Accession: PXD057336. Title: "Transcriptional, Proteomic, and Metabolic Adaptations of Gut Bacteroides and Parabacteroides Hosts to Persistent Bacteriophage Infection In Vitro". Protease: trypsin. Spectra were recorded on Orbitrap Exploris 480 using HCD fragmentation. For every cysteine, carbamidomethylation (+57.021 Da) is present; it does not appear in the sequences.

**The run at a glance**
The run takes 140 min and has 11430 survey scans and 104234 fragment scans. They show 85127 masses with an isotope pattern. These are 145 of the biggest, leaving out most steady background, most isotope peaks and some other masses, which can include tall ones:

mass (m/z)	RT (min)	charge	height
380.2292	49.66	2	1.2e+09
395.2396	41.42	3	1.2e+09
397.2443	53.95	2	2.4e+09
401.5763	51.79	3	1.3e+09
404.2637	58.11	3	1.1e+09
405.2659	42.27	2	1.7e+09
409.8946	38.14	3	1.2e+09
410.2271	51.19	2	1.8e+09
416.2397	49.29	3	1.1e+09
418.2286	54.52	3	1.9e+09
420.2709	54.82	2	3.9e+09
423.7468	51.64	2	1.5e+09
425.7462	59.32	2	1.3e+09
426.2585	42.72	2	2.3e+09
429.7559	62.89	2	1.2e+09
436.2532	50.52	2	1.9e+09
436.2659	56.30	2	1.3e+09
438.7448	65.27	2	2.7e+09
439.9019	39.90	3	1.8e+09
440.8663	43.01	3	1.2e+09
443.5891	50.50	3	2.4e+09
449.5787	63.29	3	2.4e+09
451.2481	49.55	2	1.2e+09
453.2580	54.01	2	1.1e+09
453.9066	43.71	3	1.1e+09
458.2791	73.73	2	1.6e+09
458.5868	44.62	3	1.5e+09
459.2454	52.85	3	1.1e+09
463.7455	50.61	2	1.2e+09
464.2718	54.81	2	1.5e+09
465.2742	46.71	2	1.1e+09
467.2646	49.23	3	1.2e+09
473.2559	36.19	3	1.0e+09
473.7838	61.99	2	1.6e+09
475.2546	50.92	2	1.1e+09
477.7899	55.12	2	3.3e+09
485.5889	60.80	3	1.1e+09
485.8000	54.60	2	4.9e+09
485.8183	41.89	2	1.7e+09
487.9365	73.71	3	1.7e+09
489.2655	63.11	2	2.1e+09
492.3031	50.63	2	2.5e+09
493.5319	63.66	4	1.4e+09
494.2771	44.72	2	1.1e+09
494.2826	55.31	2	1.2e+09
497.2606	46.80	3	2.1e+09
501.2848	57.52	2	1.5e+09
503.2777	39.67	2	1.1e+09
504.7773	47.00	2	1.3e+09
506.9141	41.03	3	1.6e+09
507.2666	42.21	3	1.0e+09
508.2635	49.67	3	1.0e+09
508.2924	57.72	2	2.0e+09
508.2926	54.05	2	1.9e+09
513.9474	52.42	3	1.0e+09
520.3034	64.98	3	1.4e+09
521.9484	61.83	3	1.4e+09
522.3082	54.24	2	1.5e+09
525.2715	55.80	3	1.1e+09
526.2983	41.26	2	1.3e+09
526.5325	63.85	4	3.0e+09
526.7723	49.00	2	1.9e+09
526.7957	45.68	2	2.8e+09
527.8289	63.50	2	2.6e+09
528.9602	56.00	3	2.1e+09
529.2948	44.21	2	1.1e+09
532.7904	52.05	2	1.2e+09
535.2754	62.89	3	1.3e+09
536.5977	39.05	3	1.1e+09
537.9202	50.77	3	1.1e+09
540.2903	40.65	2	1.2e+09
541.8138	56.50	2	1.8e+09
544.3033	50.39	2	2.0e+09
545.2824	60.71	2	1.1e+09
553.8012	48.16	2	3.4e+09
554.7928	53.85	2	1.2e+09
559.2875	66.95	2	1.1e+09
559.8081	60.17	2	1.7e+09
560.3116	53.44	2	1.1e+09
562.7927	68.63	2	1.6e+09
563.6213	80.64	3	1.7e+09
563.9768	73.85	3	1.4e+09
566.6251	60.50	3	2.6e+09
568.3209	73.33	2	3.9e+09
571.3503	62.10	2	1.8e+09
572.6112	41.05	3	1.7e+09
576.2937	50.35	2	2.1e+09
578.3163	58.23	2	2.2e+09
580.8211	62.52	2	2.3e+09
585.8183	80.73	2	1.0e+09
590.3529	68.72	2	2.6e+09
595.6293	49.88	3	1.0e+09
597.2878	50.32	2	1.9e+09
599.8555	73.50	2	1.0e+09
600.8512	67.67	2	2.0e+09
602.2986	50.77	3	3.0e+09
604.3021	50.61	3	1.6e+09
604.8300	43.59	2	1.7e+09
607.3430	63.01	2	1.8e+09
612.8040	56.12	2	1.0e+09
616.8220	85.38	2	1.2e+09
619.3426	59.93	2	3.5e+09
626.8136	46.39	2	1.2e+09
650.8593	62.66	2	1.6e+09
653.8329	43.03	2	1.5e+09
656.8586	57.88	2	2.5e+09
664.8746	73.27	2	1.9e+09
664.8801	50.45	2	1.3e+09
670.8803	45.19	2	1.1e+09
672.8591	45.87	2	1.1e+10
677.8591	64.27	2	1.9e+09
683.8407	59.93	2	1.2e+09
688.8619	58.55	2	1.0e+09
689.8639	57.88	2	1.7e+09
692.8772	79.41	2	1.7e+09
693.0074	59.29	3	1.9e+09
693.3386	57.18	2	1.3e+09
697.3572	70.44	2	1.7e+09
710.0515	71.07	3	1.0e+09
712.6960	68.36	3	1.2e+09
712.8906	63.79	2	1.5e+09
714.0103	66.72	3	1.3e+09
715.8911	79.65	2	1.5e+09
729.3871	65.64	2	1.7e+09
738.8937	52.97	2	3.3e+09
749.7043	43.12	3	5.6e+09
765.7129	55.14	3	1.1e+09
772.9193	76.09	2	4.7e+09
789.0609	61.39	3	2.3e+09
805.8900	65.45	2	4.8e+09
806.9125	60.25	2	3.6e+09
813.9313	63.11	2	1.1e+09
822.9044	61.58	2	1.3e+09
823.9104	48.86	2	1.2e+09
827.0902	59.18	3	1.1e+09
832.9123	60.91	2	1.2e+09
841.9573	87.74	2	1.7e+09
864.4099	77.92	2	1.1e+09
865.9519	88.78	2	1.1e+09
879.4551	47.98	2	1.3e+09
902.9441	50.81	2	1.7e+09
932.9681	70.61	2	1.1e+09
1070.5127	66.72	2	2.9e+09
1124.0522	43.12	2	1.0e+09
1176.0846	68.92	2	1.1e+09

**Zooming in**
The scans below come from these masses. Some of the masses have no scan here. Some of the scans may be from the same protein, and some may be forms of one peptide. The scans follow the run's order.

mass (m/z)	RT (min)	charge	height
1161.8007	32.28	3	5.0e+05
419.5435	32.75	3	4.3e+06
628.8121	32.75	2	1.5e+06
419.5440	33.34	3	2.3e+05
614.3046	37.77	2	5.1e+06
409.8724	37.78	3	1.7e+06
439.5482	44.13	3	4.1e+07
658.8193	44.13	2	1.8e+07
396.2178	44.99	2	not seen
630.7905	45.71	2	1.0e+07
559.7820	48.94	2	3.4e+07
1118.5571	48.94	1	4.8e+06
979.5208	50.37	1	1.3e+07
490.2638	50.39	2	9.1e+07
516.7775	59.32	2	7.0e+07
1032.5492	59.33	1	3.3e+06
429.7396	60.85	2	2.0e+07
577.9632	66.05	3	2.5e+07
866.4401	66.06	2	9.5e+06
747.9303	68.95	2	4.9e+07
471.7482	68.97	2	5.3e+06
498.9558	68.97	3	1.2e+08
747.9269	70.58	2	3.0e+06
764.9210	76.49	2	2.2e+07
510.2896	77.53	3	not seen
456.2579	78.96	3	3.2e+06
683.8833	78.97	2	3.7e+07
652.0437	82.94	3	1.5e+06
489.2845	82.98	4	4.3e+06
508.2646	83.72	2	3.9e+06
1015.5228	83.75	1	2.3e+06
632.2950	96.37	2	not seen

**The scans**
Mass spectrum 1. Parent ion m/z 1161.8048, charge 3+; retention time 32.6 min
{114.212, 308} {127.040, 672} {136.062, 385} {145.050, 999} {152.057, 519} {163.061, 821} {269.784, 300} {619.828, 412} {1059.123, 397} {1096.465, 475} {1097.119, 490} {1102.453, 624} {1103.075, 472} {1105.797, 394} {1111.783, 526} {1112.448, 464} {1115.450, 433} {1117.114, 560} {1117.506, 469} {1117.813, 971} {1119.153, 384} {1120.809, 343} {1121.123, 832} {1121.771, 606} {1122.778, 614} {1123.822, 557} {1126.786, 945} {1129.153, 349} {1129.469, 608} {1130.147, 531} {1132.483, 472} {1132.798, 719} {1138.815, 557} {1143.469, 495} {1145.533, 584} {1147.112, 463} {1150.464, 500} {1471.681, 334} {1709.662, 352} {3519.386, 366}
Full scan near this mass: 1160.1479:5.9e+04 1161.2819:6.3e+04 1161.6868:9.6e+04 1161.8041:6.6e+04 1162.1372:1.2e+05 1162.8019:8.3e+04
First choice: unassigned

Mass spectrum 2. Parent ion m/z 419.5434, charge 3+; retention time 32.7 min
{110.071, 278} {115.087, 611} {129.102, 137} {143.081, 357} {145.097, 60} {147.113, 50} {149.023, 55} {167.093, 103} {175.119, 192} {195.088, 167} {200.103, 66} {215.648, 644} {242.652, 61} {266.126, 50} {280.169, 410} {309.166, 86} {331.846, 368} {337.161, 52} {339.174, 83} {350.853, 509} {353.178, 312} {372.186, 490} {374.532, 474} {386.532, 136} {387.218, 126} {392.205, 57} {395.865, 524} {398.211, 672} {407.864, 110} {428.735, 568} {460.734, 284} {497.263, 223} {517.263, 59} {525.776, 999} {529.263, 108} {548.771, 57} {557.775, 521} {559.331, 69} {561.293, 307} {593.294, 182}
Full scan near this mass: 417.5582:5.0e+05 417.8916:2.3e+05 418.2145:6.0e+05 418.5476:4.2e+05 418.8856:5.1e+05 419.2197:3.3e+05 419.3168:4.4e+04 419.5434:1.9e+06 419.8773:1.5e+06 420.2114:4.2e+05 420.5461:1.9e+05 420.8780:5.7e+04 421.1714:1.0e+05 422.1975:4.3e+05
First choice: AAGHM[Oxidation]VDEVRR (0.99)
Fragment ions: H immonium = 110.071, a2 = 115.087, b2 = 143.081, y1 = 175.119, b3 = 200.103, y3++ = 215.648, internal-AGH = 266.126, y4++ = 280.169, a4 = 309.166, b4 = 337.161, y8+++ = 353.178, y9+++ = 372.186, y6++ = 387.218, y10+++ = 395.865, precursor-CH4SO+++ = 398.211, y7-CH4SO++ = 428.735, y7++ = 460.734, y8-CH4SO++ = 497.263, y9-CH4SO++ = 525.776, y8++ = 529.263, y9-H2O++ = 548.771, y9++ = 557.775, y4 = 559.331, y10-CH4SO++ = 561.293, y10++ = 593.294

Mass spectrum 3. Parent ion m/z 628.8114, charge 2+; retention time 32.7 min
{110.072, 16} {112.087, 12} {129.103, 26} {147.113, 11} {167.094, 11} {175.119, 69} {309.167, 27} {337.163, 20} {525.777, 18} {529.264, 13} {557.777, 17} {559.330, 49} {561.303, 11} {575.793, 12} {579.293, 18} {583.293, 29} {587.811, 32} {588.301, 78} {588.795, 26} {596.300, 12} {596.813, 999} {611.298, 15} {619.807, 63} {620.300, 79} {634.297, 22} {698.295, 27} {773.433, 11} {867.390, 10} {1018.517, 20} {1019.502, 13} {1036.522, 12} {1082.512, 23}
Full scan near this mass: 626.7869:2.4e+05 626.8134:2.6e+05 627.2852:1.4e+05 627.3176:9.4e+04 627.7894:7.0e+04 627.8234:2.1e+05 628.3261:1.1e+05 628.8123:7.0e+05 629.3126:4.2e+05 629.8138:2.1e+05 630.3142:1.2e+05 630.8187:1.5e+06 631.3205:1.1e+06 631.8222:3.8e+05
The same neutral mass as scan 2, at another charge and at about the same time. Recurring here: that scan's b4, y1, y4, y8++ and y9++.
First choice: AAGHM[Oxidation]VDEVRR (0.99)
Fragment ions: H immonium = 110.072, R-NH3 immonium = 112.087, y1 = 175.119, a4 = 309.167, b4 = 337.163, y9-CH4SO++ = 525.777, y8++ = 529.264, y9++ = 557.777, y4 = 559.330, precursor-CH4SO++ = 596.813, precursor-H2O++ = 619.807, precursor-NH3++ = 620.300, b7-CH4SO = 634.297, b7 = 698.295, y6 = 773.433, b10 = 1082.512

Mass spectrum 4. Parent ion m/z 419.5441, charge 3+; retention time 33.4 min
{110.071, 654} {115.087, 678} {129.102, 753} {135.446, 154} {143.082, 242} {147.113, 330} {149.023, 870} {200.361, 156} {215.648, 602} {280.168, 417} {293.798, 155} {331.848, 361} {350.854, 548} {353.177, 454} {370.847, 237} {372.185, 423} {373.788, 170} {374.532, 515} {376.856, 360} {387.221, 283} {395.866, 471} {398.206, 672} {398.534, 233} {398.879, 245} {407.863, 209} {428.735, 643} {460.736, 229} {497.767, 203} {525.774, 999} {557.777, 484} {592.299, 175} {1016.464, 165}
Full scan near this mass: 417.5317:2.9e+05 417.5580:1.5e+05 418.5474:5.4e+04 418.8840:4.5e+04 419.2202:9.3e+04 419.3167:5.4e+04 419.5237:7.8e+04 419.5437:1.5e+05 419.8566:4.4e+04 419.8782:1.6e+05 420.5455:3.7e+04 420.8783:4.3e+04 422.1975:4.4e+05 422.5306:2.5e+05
The same precursor as scan 2. Shared peaks include scan 2's y3++, y4++, y6++, y7++, y8+++, y9++, y9+++ and y10+++.
First choice: AAGHM[Oxidation]VDEVRR (0.99)
Fragment ions: H immonium = 110.071, a2 = 115.087, b2 = 143.082, y3++ = 215.648, y4++ = 280.168, y8+++ = 353.177, y9+++ = 372.185, y6++ = 387.221, y10+++ = 395.866, y7-CH4SO++ = 428.735, y7++ = 460.736, y9-CH4SO++ = 525.774, y9++ = 557.777

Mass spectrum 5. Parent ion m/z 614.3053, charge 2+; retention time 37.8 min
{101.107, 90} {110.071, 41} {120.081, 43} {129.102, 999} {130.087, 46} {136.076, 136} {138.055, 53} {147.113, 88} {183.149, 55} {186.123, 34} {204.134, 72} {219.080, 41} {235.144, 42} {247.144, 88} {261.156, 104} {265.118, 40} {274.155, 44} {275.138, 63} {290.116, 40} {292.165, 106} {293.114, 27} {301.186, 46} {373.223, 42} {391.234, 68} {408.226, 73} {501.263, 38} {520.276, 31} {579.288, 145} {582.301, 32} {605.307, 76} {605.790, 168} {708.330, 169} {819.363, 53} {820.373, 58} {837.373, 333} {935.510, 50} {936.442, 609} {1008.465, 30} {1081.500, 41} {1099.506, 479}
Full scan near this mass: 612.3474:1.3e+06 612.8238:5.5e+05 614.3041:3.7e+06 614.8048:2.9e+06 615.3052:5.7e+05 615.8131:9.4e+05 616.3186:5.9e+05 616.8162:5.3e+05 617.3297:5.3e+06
First choice: KYVEEGNFGGK (0.99)
Fragment ions: a1 = 101.107, F immonium = 120.081, y1-H2O = 129.102, y1-NH3 = 130.087, Y immonium = 136.076, y1 = 147.113, y2-H2O = 186.123, y2 = 204.134, y3 = 261.156, b2-H2O = 274.155, b2-NH3 = 275.138, b2 = 292.165, b3-H2O = 373.223, b3 = 391.234, y4 = 408.226, b4 = 520.276, y6 = 579.288, precursor-NH3++ = 605.790, y7 = 708.330, y8-H2O = 819.363, y8 = 837.373, y9 = 936.442, b10 = 1081.500, y10 = 1099.506

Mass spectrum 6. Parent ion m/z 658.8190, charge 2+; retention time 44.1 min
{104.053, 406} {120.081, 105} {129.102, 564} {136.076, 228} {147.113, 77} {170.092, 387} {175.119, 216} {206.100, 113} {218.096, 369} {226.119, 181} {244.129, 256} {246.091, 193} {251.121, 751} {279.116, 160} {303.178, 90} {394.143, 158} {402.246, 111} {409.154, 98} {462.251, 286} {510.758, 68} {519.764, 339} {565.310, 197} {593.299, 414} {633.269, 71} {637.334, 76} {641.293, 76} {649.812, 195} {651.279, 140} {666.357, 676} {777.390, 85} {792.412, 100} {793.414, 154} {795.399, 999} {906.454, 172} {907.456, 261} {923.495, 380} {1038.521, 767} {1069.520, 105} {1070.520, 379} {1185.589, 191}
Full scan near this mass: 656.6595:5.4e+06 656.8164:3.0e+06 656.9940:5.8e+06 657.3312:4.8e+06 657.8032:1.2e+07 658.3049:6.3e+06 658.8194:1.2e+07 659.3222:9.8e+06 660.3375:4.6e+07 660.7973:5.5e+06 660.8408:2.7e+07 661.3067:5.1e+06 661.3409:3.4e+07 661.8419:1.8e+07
First choice: MFDKETYVQR (0.99)
Fragment ions: M immonium = 104.053, F immonium = 120.081, Y immonium = 136.076, y1 = 175.119, internal-DK = 244.129, a2 = 251.121, b2 = 279.116, y2 = 303.178, b3 = 394.143, y3 = 402.246, y7++ = 462.251, y8-H2O++ = 510.758, y8++ = 519.764, y4 = 565.310, y9++ = 593.299, b5-H2O = 633.269, precursor-H2O++ = 649.812, b5 = 651.279, y5 = 666.357, y6-H2O = 777.390, y6 = 795.399, y7 = 923.495, y8 = 1038.521, y9 = 1185.589
Probable second peptide in the scan: NMYNGTSGTELK, 2+, precursor 657.80. Ions: y1 = 147.113, b2 = 246.091, b3 = 409.154, y8 = 792.412, y9 = 906.454, y10 = 1069.520

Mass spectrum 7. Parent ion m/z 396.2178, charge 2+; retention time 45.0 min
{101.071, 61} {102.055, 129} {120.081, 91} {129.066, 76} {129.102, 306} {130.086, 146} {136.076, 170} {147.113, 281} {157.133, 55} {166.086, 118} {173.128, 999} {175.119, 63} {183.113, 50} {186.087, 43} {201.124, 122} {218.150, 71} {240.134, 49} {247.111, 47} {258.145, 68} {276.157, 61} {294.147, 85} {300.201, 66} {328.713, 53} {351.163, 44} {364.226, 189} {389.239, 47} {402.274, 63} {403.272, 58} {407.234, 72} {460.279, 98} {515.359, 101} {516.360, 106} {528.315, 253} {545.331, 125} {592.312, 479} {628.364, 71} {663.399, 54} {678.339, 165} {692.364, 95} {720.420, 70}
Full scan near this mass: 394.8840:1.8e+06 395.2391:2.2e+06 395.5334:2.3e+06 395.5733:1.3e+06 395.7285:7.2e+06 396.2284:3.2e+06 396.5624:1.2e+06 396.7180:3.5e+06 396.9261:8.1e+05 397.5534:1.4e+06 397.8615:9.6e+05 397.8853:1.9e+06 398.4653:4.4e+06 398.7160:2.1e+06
First choice: VM[Oxidation]VEGLK (0.90)
Fragment ions: E immonium = 102.055, y1-H2O = 129.102, y1-NH3 = 130.086, y1 = 147.113, b2-CH4SO = 183.113, b2 = 247.111, y5 = 545.331, y6-CH4SO = 628.364, y6 = 692.364

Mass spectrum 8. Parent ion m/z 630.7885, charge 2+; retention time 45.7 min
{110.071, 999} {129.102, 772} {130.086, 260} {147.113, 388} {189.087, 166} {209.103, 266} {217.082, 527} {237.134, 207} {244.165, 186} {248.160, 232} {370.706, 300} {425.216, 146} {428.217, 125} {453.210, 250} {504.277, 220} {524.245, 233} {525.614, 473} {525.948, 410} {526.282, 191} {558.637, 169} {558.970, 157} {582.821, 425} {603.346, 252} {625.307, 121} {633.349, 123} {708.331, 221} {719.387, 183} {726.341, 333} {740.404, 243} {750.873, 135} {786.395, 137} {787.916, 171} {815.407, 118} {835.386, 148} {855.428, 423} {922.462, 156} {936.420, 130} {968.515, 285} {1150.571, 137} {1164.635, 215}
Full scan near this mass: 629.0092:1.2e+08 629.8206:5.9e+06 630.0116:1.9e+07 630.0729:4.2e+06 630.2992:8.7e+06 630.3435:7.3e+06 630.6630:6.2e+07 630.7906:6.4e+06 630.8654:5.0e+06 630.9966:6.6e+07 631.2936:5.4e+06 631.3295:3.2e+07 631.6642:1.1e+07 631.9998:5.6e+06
First choice: ACDVTADMHIK (0.60)
Fragment ions: H immonium = 110.071, y1-H2O = 129.102, y1-NH3 = 130.086, y1 = 147.113, y5-H2O = 625.307, y7 = 815.407
Probable second peptide in the scan: SEVHATTPVLDHVNAATK, 3+, precursor 630.66. Ions: b2 = 217.082, y2 = 248.160, b4 = 453.210, y5 = 504.277, b5 = 524.245, y6 = 603.346, b7 = 726.341, y7 = 740.404, y8 = 855.428, b9 = 922.462, y9 = 968.515, b11 = 1150.571, y11 = 1164.635

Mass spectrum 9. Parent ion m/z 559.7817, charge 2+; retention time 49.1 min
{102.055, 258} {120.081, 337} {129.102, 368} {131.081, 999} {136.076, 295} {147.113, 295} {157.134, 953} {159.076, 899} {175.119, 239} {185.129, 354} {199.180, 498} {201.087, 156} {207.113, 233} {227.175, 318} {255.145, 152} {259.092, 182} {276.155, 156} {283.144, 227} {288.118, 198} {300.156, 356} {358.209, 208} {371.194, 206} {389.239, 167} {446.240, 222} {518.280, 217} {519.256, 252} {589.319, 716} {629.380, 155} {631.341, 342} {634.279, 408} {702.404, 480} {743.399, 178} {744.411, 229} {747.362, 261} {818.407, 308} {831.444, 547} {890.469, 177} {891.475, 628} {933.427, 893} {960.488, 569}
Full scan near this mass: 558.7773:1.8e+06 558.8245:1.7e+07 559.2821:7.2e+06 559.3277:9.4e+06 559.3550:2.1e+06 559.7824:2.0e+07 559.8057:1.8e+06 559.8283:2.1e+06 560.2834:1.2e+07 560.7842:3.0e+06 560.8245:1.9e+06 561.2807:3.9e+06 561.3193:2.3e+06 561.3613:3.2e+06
First choice: SAEEIAEIEK (0.99)
Fragment ions: E immonium = 102.055, y1-H2O = 129.102, a2 = 131.081, y1 = 147.113, b2 = 159.076, y2 = 276.155, b3 = 288.118, y3 = 389.239, y4 = 518.280, y5 = 589.319, y6 = 702.404, y7 = 831.444, y8 = 960.488
Probable second peptide in the scan: ILFDAAKPGGK, 2+, precursor 558.83. Ions: b2 = 227.175, y4 = 358.209, b6 = 631.341, y8 = 743.399, y9 = 890.469

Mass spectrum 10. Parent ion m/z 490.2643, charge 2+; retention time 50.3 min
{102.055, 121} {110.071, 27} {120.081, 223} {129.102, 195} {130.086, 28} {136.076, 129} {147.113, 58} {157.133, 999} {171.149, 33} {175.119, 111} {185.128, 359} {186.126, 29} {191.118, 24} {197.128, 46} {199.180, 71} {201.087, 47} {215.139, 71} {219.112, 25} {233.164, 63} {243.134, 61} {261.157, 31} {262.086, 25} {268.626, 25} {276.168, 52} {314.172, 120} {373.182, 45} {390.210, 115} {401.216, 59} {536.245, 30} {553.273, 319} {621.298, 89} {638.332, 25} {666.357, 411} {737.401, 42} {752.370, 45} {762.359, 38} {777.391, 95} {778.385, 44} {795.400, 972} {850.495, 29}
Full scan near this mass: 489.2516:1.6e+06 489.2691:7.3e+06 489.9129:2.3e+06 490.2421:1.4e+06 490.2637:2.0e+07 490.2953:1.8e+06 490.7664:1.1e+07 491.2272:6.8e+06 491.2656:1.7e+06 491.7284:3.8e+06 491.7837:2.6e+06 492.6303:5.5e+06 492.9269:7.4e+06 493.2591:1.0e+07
First choice: AIELYNTR (0.99)
Fragment ions: E immonium = 102.055, Y immonium = 136.076, a2 = 157.133, y1 = 175.119, b2 = 185.128, internal-IE-CO = 215.139, internal-IE = 243.134, y4-NH3++ = 268.626, y2 = 276.168, b3 = 314.172, y3-NH3 = 373.182, y3 = 390.210, y4-NH3 = 536.245, y4 = 553.273, y5 = 666.357, y6-H2O = 777.391, y6 = 795.400

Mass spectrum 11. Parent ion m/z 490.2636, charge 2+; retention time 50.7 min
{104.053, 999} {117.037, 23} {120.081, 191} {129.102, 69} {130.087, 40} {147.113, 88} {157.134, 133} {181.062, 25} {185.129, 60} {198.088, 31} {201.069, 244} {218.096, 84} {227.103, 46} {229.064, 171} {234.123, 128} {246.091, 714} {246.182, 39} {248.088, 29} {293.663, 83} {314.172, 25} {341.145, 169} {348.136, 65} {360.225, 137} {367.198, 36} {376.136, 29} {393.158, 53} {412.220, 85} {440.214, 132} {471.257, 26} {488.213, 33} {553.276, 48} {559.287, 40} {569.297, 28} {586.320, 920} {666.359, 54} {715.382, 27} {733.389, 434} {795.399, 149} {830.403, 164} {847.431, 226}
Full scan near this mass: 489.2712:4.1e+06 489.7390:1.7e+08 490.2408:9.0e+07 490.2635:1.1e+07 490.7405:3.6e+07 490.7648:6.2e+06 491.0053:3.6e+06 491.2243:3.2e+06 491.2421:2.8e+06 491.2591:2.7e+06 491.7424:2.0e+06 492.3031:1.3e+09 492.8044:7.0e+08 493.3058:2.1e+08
Same precursor as scan 10 and at about the same time. Shared peaks include scan 10's b2, b3, y4, y5 and y6.
First choice: AIELYNTR (0.85) or LAEISGFSR (0.05)
Different peptides fit this precursor.
Fragment ions (first sequence): a2 = 157.134, b2 = 185.129, b3 = 314.172, y4 = 553.276, y5 = 666.359, y6 = 795.399
Probable second peptide in the scan: MNFPENVK, 2+, precursor 489.74. Ions: y1 = 147.113, b2 = 246.091, y2 = 246.182, y3 = 360.225, b3 = 393.158, y5 = 586.320, y6 = 733.389, y7 = 847.431

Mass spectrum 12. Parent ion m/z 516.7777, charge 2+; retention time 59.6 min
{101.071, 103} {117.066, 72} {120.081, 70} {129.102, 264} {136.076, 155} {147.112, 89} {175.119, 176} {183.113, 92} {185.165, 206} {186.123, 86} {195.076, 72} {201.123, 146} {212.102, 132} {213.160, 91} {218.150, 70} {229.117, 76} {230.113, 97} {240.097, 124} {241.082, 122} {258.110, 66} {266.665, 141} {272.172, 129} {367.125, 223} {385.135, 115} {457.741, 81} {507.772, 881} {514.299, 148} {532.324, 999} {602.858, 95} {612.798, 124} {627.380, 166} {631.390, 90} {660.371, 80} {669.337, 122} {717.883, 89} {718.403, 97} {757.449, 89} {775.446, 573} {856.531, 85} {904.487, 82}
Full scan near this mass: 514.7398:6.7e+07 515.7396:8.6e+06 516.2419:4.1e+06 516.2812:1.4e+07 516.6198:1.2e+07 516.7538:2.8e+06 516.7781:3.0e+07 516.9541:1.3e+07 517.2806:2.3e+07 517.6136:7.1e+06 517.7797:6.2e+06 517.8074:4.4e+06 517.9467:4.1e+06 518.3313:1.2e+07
First choice: QEGSVPFIR (0.99)
Fragment ions: a1 = 101.071, F immonium = 120.081, y1 = 175.119, a2 = 230.113, b2-H2O = 240.097, b2-NH3 = 241.082, b2 = 258.110, y4++ = 266.665, b4-NH3 = 385.135, precursor-H2O++ = 507.772, y4 = 532.324, y5 = 631.390, y7 = 775.446, y8 = 904.487

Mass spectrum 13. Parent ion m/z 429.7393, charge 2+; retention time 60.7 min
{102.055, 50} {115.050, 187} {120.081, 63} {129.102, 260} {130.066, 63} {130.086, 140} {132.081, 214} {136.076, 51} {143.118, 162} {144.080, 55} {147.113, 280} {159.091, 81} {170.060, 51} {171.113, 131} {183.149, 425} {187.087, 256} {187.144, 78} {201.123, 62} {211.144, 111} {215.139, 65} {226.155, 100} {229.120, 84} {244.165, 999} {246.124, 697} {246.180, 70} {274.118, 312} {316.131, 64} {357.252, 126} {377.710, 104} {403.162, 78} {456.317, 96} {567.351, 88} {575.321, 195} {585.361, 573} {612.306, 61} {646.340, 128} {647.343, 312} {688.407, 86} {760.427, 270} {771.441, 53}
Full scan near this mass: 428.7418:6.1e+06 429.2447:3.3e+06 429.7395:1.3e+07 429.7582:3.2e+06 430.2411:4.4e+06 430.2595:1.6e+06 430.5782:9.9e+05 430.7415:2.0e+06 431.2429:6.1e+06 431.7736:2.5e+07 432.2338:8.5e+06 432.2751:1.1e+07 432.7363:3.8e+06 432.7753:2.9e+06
First choice: SWEVLPK (0.99)
Fragment ions: E immonium = 102.055, y1-H2O = 129.102, y1-NH3 = 130.086, y1 = 147.113, W immonium = 159.091, internal-LP-CO = 183.149, internal-EV-CO = 201.123, internal-LP = 211.144, y2-H2O = 226.155, internal-EV = 229.120, y2 = 244.165, a2 = 246.124, b2 = 274.118, internal-WE = 316.131, y3 = 357.252, y6-NH3++ = 377.710, b3 = 403.162, y4 = 456.317, y5-H2O = 567.351, y5 = 585.361, y6 = 771.441

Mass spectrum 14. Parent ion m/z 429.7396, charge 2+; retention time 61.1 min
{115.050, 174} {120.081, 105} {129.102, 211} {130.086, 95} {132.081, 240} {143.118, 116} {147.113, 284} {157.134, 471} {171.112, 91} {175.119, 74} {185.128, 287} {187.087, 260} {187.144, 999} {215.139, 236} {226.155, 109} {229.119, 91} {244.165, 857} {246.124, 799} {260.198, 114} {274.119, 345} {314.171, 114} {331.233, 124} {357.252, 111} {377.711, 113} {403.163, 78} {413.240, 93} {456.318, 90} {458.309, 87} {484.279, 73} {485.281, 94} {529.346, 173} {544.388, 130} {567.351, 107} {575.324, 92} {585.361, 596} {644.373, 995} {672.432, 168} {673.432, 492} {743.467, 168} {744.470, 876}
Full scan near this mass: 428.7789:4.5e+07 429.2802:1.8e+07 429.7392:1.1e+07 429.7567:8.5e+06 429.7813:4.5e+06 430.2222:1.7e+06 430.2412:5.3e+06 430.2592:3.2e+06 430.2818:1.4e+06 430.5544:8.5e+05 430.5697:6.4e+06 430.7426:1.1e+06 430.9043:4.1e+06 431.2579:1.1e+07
The same precursor as scan 13 and at about the same time. The peaks in common include that scan's b2, b3, y1, y2, y3, y4 and y5.
First choice: SWEVLPK (0.99)
Fragment ions: y1-H2O = 129.102, y1-NH3 = 130.086, y1 = 147.113, y2-H2O = 226.155, y2 = 244.165, a2 = 246.124, b2 = 274.119, y3 = 357.252, y6-NH3++ = 377.711, b3 = 403.163, y4 = 456.318, y5-H2O = 567.351, y5 = 585.361

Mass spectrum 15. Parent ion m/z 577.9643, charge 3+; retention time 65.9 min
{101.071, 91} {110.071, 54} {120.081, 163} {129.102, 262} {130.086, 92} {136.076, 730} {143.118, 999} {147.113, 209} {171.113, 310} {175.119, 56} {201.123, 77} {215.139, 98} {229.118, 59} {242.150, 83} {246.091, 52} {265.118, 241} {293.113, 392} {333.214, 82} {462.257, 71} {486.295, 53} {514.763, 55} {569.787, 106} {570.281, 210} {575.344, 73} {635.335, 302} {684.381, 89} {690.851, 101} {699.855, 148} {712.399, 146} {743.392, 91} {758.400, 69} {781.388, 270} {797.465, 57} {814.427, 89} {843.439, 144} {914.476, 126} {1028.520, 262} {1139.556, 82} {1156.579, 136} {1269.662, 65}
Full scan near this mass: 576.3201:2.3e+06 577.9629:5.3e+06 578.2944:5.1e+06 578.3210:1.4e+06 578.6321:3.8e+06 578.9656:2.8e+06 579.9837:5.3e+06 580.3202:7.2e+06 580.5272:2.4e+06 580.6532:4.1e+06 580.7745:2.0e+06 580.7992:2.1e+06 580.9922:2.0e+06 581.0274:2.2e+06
First choice: AVYEIQNAMHLESVK (0.99)
Fragment ions: Q immonium = 101.071, H immonium = 110.071, y1-H2O = 129.102, y1-NH3 = 130.086, Y immonium = 136.076, a2 = 143.118, y1 = 147.113, b2 = 171.113, internal-IQ = 242.150, internal-YE-CO = 265.118, internal-YE = 293.113, y3 = 333.214, y4 = 462.257, y9++ = 514.763, y10-H2O++ = 569.787, y10-NH3++ = 570.281, y5 = 575.344, y11++ = 635.335, y12-H2O++ = 690.851, y12++ = 699.855, y6 = 712.399, y13++ = 781.388, y7 = 843.439, y8 = 914.476, y9 = 1028.520, y10-NH3 = 1139.556, y10 = 1156.579, y11 = 1269.662

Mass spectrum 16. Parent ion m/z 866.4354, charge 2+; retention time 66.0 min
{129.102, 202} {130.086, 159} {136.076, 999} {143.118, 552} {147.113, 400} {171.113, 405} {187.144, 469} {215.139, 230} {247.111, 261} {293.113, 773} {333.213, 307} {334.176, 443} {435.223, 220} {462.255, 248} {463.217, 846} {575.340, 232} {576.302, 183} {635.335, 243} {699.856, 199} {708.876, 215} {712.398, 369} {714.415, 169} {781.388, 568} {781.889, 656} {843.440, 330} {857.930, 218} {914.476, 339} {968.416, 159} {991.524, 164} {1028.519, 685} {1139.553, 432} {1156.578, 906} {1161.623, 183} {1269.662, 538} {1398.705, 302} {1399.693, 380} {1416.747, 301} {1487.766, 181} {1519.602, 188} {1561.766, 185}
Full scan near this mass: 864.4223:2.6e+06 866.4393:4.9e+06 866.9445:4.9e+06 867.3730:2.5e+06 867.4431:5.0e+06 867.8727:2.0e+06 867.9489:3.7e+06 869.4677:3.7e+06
Same neutral mass as scan 15, in a different charge state and at about the same time. The peaks in common include that scan's y7, y8, y9, y10, y11, y11++, y12++ and y13++.
First choice: AVYEIQNAMHLESVK (0.90)
Fragment ions: y1-H2O = 129.102, y1-NH3 = 130.086, Y immonium = 136.076, a2 = 143.118, y1 = 147.113, b2 = 171.113, internal-YE = 293.113, y3 = 333.213, b3 = 334.176, a4 = 435.223, y4 = 462.255, b4 = 463.217, y5 = 575.340, b5 = 576.302, y11++ = 635.335, y12++ = 699.856, y6 = 712.398, y13++ = 781.388, y13++ isotope = 781.889, y7 = 843.440, precursor-NH3++ = 857.930, y8 = 914.476, y9 = 1028.519, y10-NH3 = 1139.553, y10 = 1156.578, y11 = 1269.662, y12 = 1398.705, y13 = 1561.766

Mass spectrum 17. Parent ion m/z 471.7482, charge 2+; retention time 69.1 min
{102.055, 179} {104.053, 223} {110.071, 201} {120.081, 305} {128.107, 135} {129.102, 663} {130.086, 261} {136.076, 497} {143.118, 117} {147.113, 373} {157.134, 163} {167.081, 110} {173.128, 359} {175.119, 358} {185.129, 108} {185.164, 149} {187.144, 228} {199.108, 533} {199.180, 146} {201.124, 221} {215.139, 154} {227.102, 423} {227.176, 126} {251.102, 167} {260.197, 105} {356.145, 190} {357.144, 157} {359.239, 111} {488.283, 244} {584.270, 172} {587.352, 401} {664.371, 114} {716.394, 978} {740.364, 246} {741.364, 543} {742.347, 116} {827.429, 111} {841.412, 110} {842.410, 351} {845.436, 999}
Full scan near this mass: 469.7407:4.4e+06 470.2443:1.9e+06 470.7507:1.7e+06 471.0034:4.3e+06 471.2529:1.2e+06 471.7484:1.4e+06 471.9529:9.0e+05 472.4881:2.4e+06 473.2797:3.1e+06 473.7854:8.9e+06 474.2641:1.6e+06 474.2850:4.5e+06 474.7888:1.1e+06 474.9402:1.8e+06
First choice: PEEVEALR (0.99)
Fragment ions: E immonium = 102.055, y1 = 175.119, a2 = 199.108, b2 = 227.102, b3 = 356.145, y3 = 359.239, y4 = 488.283, y5 = 587.352, y6 = 716.394, y7-H2O = 827.429, y7 = 845.436

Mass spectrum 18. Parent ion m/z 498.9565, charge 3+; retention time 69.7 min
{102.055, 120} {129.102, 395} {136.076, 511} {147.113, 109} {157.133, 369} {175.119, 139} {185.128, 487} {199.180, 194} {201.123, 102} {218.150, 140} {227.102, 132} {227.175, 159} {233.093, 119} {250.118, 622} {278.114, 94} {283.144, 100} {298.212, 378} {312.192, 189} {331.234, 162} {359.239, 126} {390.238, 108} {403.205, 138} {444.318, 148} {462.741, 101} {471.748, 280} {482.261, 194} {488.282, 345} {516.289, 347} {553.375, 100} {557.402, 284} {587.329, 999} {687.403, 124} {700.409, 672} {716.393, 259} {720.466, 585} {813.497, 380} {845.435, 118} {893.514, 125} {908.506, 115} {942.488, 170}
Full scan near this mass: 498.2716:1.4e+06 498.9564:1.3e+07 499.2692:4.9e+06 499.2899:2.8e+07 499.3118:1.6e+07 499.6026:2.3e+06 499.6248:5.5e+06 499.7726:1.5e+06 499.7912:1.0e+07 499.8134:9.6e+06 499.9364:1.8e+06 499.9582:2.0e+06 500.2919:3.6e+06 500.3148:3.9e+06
Compared with scan 17, this peptide measures about 552.37 Da heavier. The two peak together, so the shorter may have broken off the longer in the ion source. The peaks in common include scan 17's y1, y3, y4, y6 and y7. Moved by the same mass: scan 17's b3 to 908.506 (b8 here).
First choice: KIPLTPEEVEALR (0.99)
Fragment ions: E immonium = 102.055, y1 = 175.119, b4-NH3++ = 218.150, y3 = 359.239, b7++ = 390.238, y8-H2O++ = 462.741, y8++ = 471.748, y4 = 488.282, b5 = 553.375, y6 = 716.393, y7 = 845.435, b8 = 908.506, y8 = 942.488
Probable second peptide in the scan: ALLLAINGGR, 2+, precursor 499.31. Ions: b2 = 185.128, b3 = 298.212, y4 = 403.205, y5 = 516.289, y6 = 587.329, y7 = 700.409, y8 = 813.497

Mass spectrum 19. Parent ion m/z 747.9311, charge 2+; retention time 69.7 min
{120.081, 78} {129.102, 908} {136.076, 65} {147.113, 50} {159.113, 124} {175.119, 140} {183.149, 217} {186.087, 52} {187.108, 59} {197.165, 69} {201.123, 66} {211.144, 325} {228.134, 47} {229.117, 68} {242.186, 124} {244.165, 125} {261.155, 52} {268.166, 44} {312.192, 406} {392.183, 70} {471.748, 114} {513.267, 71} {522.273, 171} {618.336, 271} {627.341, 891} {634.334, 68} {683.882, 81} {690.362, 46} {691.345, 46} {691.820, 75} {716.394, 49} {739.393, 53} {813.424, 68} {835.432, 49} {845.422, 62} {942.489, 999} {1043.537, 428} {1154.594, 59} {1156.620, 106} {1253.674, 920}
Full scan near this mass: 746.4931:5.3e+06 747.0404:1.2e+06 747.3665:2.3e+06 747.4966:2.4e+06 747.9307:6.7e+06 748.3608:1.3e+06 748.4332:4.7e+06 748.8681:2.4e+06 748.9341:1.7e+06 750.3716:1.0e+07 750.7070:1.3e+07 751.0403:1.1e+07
The same neutral mass as scan 18, in a different charge state and at about the same time. The peaks in common include that scan's y1, y6, y8 and y8++.
First choice: KIPLTPEEVEALR (0.99)
Fragment ions: y1 = 175.119, internal-IP-CO = 183.149, internal-EV-CO = 201.123, internal-IP = 211.144, internal-EV = 229.117, b2 = 242.186, internal-PLT = 312.192, y8++ = 471.748, y9-H2O++ = 513.267, y9++ = 522.273, y11-H2O++ = 618.336, y11++ = 627.341, y12++ = 683.882, y6 = 716.394, y8 = 942.489, y9 = 1043.537, y10 = 1156.620, y11 = 1253.674

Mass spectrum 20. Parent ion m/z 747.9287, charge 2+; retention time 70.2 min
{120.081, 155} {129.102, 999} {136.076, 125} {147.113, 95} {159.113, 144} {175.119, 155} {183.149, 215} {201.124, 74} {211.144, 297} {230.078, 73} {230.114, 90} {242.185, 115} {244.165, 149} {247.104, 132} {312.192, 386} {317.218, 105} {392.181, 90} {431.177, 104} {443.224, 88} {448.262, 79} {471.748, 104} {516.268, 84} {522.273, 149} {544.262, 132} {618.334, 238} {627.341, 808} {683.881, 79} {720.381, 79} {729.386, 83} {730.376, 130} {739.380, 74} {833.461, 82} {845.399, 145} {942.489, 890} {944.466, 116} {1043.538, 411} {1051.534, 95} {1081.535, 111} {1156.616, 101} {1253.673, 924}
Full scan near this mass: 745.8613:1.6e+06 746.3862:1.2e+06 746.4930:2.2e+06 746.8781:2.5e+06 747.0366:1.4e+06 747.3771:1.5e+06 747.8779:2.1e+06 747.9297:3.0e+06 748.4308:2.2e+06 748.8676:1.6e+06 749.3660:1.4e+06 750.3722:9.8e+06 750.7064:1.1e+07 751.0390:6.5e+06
The same precursor as scan 19. Shared peaks include that scan's y8, y8++, y9, y9++, y10, y11, y11++ and y12++.
First choice: KIPLTPEEVEALR (0.99)
Fragment ions: y1 = 175.119, internal-IP-CO = 183.149, internal-IP = 211.144, b2 = 242.185, internal-PLT = 312.192, y8++ = 471.748, y9++ = 522.273, y11-H2O++ = 618.334, y11++ = 627.341, y12++ = 683.881, y8 = 942.489, y9 = 1043.538, y10 = 1156.616, y11 = 1253.673

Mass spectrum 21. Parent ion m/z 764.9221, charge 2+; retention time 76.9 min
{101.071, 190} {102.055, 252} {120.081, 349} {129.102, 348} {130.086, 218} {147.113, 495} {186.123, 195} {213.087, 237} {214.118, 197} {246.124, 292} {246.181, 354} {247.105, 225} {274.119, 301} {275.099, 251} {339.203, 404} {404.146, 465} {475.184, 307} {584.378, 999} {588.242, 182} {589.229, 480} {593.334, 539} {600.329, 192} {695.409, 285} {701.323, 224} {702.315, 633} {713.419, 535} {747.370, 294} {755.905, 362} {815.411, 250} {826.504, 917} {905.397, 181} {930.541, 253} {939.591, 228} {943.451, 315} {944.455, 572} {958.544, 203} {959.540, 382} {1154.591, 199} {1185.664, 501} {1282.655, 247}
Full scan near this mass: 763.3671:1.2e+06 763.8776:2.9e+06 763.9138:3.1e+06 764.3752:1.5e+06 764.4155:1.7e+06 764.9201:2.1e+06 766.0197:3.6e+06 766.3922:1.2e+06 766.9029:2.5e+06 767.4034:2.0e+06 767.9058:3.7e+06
First choice: ETLPSAGIISYLHK (0.60)
Fragment ions: a1 = 102.055, y1-H2O = 129.102, y1-NH3 = 130.086, y1 = 147.113, b2-H2O = 213.087, y11++ = 593.334, precursor-H2O++ = 755.905, y8 = 930.541, y11 = 1185.664

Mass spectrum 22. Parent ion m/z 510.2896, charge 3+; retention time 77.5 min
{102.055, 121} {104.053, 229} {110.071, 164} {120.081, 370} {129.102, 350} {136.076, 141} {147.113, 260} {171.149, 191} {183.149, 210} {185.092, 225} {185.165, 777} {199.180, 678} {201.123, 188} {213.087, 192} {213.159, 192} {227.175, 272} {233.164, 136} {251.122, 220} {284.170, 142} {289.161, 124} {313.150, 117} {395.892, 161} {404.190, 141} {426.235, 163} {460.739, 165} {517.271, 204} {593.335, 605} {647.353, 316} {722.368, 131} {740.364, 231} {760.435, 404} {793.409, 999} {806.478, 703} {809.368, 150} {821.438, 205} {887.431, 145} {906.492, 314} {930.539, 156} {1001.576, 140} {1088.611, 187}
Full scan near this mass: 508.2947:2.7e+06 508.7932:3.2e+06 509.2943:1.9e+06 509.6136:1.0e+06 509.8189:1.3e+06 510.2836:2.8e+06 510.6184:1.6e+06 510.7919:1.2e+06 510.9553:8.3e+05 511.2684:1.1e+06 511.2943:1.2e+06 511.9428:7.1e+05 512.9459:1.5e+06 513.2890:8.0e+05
First choice: ETLPSAGIISYLHK (0.90)
Fragment ions: a1 = 102.055, H immonium = 110.071, y1-H2O = 129.102, Y immonium = 136.076, y1 = 147.113, b2-H2O = 213.087, y2 = 284.170, internal-PSAG = 313.150, y11+++ = 395.892, internal-PSAGI = 426.235, y11++ = 593.335, y5 = 647.353, y6 = 760.435, y8 = 930.539, y9 = 1001.576, y10 = 1088.611

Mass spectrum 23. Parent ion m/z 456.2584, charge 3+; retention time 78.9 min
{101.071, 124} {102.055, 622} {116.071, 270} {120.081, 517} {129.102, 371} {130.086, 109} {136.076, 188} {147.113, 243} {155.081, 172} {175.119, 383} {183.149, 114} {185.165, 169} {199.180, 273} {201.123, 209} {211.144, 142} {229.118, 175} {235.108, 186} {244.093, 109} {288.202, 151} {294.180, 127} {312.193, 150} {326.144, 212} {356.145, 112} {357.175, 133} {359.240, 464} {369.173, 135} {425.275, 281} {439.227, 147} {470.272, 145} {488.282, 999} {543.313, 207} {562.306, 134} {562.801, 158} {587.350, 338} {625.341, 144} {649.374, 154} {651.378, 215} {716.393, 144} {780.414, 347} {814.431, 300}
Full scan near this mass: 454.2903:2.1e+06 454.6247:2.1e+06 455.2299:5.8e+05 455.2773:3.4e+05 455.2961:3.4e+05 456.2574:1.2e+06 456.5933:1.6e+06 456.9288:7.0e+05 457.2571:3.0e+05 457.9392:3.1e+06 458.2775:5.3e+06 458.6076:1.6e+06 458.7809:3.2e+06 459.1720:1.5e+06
Compared with scan 18, this peptide measures about 128.09 Da lighter. Recurring here: that scan's y1, y3, y4 and y6. Shifted by that mass: scan 18's b5 to 425.275 (b4 here), b8 to 780.414 (b7 here).
First choice: IPLTPEEVEALR (0.99)
Fragment ions: E immonium = 102.055, y1 = 175.119, a2 = 183.149, internal-EV-CO = 201.123, b2 = 211.144, internal-EV = 229.118, y2 = 288.202, y5++ = 294.180, internal-PLT = 312.193, internal-PEE = 356.145, y3 = 359.240, b4 = 425.275, y4-H2O = 470.272, y4 = 488.282, y5 = 587.350, y6 = 716.393, b7 = 780.414

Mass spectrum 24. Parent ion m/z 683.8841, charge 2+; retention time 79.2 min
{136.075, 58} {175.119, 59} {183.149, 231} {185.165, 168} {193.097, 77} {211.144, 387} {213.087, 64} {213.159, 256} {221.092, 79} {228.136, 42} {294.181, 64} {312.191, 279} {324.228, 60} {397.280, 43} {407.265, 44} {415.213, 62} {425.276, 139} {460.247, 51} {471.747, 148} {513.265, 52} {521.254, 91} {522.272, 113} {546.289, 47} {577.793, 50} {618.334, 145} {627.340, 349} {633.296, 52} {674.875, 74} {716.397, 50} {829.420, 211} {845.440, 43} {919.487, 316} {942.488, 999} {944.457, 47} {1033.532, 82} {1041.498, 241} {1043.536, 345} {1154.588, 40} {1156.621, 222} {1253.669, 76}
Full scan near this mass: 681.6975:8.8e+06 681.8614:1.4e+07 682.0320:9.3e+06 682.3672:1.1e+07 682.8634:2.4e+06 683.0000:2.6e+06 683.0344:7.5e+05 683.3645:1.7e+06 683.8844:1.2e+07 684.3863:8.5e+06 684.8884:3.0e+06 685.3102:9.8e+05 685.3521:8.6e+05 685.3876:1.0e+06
The same neutral mass as scan 23, in a different charge state and at about the same time. The peaks in common include scan 23's b2, b4, y1 and y6.
First choice: IPLTPEEVEALR (0.99)
Fragment ions: y1 = 175.119, a2 = 183.149, b2 = 211.144, internal-PLT-H2O = 294.181, internal-PLT = 312.191, b3 = 324.228, a4 = 397.280, b4-H2O = 407.265, b4 = 425.276, y8++ = 471.747, y9-H2O++ = 513.265, y9++ = 522.272, y11-H2O++ = 618.334, y11++ = 627.340, precursor-H2O++ = 674.875, y6 = 716.397, y7 = 845.440, y8 = 942.488, y9 = 1043.536, y10 = 1156.621, y11 = 1253.669

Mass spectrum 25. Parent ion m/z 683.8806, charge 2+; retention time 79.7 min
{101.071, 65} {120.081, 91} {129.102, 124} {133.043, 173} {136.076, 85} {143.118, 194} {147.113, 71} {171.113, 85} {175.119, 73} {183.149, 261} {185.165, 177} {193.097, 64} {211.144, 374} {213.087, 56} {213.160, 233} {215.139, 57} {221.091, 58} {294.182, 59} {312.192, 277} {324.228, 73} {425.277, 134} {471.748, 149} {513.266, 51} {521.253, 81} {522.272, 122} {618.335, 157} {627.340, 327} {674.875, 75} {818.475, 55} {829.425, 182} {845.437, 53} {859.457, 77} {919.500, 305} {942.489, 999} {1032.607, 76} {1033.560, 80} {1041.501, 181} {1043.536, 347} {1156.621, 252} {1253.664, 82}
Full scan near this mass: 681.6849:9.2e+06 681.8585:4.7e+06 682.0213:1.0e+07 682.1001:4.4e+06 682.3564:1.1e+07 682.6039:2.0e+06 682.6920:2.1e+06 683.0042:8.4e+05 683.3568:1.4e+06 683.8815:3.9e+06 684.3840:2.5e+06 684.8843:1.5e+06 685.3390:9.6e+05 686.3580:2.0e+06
Same neutral mass as scan 23, at another charge. Shared peaks include that scan's b2, b4 and y1.
First choice: IPLTPEEVEALR (0.99)
Fragment ions: y1 = 175.119, a2 = 183.149, b2 = 211.144, internal-LT = 215.139, internal-PLT-H2O = 294.182, internal-PLT = 312.192, b3 = 324.228, b4 = 425.277, y8++ = 471.748, y9-H2O++ = 513.266, y9++ = 522.272, y11-H2O++ = 618.335, y11++ = 627.340, precursor-H2O++ = 674.875, y7 = 845.437, y8 = 942.489, y9 = 1043.536, y10 = 1156.621, y11 = 1253.664

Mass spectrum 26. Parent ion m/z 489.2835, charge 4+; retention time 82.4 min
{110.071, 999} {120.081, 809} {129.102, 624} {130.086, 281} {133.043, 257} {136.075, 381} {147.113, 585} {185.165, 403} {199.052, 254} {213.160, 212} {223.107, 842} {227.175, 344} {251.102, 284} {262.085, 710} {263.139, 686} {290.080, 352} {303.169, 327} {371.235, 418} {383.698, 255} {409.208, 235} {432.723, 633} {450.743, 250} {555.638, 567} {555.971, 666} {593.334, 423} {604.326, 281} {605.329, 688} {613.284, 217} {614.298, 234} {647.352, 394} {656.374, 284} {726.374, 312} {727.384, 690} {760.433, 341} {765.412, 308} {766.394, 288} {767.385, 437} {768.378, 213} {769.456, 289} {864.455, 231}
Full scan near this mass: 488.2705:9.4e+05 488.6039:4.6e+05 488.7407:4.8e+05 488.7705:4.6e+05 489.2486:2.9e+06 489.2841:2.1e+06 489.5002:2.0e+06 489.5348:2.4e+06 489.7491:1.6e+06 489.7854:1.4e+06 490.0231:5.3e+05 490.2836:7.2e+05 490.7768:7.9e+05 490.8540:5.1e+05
Compared with scan 22, the neutral mass is about 425.26 Da heavier. Shared peaks include that scan's y1, y5, y6 and y11++.
First choice: VGIRETLPSAGIISYLHK (0.90)
Fragment ions: H immonium = 110.071, a2 = 129.102, y1-NH3 = 130.086, Y immonium = 136.075, y1 = 147.113, y11++ = 593.334, y5 = 647.352, b6 = 656.374, y6 = 760.433, b7 = 769.456

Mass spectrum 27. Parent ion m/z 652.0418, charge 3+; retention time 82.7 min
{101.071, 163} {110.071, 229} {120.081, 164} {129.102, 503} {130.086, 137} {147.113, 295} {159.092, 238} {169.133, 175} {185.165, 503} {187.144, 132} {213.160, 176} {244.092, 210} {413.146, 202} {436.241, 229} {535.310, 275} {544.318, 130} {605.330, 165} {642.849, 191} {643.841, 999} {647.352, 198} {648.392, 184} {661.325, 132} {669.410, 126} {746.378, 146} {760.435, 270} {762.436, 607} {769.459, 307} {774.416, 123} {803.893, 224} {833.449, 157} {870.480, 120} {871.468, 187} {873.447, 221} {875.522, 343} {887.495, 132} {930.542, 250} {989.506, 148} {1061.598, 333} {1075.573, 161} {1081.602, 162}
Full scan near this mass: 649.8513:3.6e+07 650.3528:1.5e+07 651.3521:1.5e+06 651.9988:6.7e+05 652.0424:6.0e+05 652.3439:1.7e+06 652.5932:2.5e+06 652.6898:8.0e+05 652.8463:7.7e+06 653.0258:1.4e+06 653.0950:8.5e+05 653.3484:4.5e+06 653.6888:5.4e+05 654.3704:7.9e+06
Same neutral mass as scan 26, in a different charge state and at about the same time. Recurring here: scan 26's b7, y1, y5 and y6.
First choice: VGIRETLPSAGIISYLHK (0.90)
Fragment ions: H immonium = 110.071, a2 = 129.102, y1-NH3 = 130.086, y1 = 147.113, y5 = 647.352, y6 = 760.435, b7 = 769.459, y8 = 930.542, b11 = 1081.602

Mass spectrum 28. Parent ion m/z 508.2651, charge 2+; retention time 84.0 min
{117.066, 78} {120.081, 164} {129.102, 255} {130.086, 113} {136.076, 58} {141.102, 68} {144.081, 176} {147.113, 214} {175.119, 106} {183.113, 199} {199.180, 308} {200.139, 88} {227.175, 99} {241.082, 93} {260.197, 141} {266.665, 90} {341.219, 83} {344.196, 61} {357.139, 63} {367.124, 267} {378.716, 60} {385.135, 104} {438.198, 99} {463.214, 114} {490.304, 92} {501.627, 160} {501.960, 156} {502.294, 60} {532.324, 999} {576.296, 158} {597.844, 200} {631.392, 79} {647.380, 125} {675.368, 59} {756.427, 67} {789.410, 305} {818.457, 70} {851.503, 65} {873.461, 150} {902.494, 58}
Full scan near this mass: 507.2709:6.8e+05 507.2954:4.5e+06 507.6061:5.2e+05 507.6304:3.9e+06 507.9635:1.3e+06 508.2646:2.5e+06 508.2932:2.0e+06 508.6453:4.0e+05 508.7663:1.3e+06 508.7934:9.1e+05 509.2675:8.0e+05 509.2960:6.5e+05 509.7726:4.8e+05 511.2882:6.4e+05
Against scan 12, the neutral mass is about 17.03 Da lighter. Recurring here: scan 12's y1, y4, y4++ and y5. Shifted by that mass: that scan's b2 to 241.082.
First choice: [Gln->pyro-Glu]-QEGSVPFIR (0.99)
Fragment ions: F immonium = 120.081, y1 = 175.119, b2 = 241.082, y4++ = 266.665, internal-VPF = 344.196, a4 = 357.139, b4-H2O = 367.124, b4 = 385.135, y4 = 532.324, y5 = 631.392
Probable second peptide in the scan: IINVLGSDGK, 2+, precursor 508.29. Ions: y1 = 147.113, b2 = 227.175, b3 = 341.219, y5 = 463.214, y6 = 576.296, y7 = 675.368, y8 = 789.410, y9 = 902.494

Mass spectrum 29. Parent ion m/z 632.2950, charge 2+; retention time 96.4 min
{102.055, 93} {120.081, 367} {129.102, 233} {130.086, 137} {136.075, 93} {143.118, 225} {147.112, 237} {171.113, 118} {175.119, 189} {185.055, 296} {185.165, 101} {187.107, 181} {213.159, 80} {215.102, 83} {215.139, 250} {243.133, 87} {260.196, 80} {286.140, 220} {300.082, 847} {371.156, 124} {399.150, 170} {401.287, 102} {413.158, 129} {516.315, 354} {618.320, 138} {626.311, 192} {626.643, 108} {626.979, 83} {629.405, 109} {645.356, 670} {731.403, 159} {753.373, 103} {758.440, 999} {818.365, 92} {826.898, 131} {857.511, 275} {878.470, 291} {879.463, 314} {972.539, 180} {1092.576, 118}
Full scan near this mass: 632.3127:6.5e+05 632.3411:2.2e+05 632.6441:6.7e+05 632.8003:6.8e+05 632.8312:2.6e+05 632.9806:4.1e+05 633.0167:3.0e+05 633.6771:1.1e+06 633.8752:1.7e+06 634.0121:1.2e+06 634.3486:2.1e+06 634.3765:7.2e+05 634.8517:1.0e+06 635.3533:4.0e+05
First choice: no reliable match
A peptide near this m/z would explain some peaks: GIDVFLESLNR, 2+, precursor 631.84. Ions: b2 = 171.113, y1 = 175.119, b3 = 286.140, y5 = 618.320, b6 = 645.356, y6 = 731.403, y7 = 878.470

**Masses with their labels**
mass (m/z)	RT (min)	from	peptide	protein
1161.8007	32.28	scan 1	unknown	-
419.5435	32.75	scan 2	AAGHM[Oxidation]VDEVRR	hppA
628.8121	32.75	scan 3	AAGHM[Oxidation]VDEVRR	hppA
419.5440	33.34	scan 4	AAGHM[Oxidation]VDEVRR	hppA
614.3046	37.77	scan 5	KYVEEGNFGGK	hppA
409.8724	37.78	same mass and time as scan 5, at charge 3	KYVEEGNFGGK	hppA
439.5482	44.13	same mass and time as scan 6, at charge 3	MFDKETYVQR	pepP
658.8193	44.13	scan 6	MFDKETYVQR	pepP
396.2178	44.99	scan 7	VM[Oxidation]VEGLK	pepP
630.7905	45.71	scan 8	ACDVTADMHIK (uncertain)	pepP, if the peptide is right
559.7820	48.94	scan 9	SAEEIAEIEK	pepP
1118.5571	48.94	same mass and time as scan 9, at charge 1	SAEEIAEIEK	pepP
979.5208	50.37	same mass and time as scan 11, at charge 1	AIELYNTR	Transcriptional regulator (A0A4Q5H8U7)
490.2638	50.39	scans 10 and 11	AIELYNTR	Transcriptional regulator (A0A4Q5H8U7)
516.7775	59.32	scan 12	QEGSVPFIR	pepP
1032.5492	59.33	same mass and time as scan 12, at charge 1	QEGSVPFIR	pepP
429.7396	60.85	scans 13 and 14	SWEVLPK	Transcriptional regulator (A0A4Q5H8U7)
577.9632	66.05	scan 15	AVYEIQNAMHLESVK	pepP
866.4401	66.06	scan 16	AVYEIQNAMHLESVK	pepP
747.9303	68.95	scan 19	KIPLTPEEVEALR	pepP
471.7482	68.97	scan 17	PEEVEALR	pepP
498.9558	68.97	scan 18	KIPLTPEEVEALR	pepP
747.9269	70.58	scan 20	KIPLTPEEVEALR	pepP
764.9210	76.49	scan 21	ETLPSAGIISYLHK (uncertain)	pepP, if the peptide is right
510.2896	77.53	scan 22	ETLPSAGIISYLHK	pepP
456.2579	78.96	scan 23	IPLTPEEVEALR	pepP
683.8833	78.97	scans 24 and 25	IPLTPEEVEALR	pepP
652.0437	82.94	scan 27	VGIRETLPSAGIISYLHK	pepP
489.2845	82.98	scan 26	VGIRETLPSAGIISYLHK	pepP
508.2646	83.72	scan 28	[Gln->pyro-Glu]-QEGSVPFIR	pepP
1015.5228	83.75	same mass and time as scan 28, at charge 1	[Gln->pyro-Glu]-QEGSVPFIR	pepP
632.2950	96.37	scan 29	unknown	-

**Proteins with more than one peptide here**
- Scans 2, 3, 4 and 5: 2 peptides of Putative K(+)-stimulated pyrophosphate-energized sodium pump (hppA, Q8A294, Bacteroides thetaiotaomicron). These scans cover residues 579-589 and 674-684 of its 734 residues.
- Scans 6, 7, 9, 12, 15, 16, 17, 18, 19, 20, 22, 23, 24, 25, 26, 27 and 28: 10 peptides of Xaa-Pro aminopeptidase (pepP, A0A6N2W725, Bacteroides intestinalis). These scans cover residues 1-10, 98-115, 148-156, 166-175, 275-289, 307-313 and 445-457 of its 457 residues. Scans 8 and 21 may belong here too.
- Scans 10, 11, 13 and 14: 2 peptides of Transcriptional regulator (EAJ06_19460, A0A4Q5H8U7, Bacteroides intestinalis). These scans cover residues 41-48 and 87-93 of its 158 residues.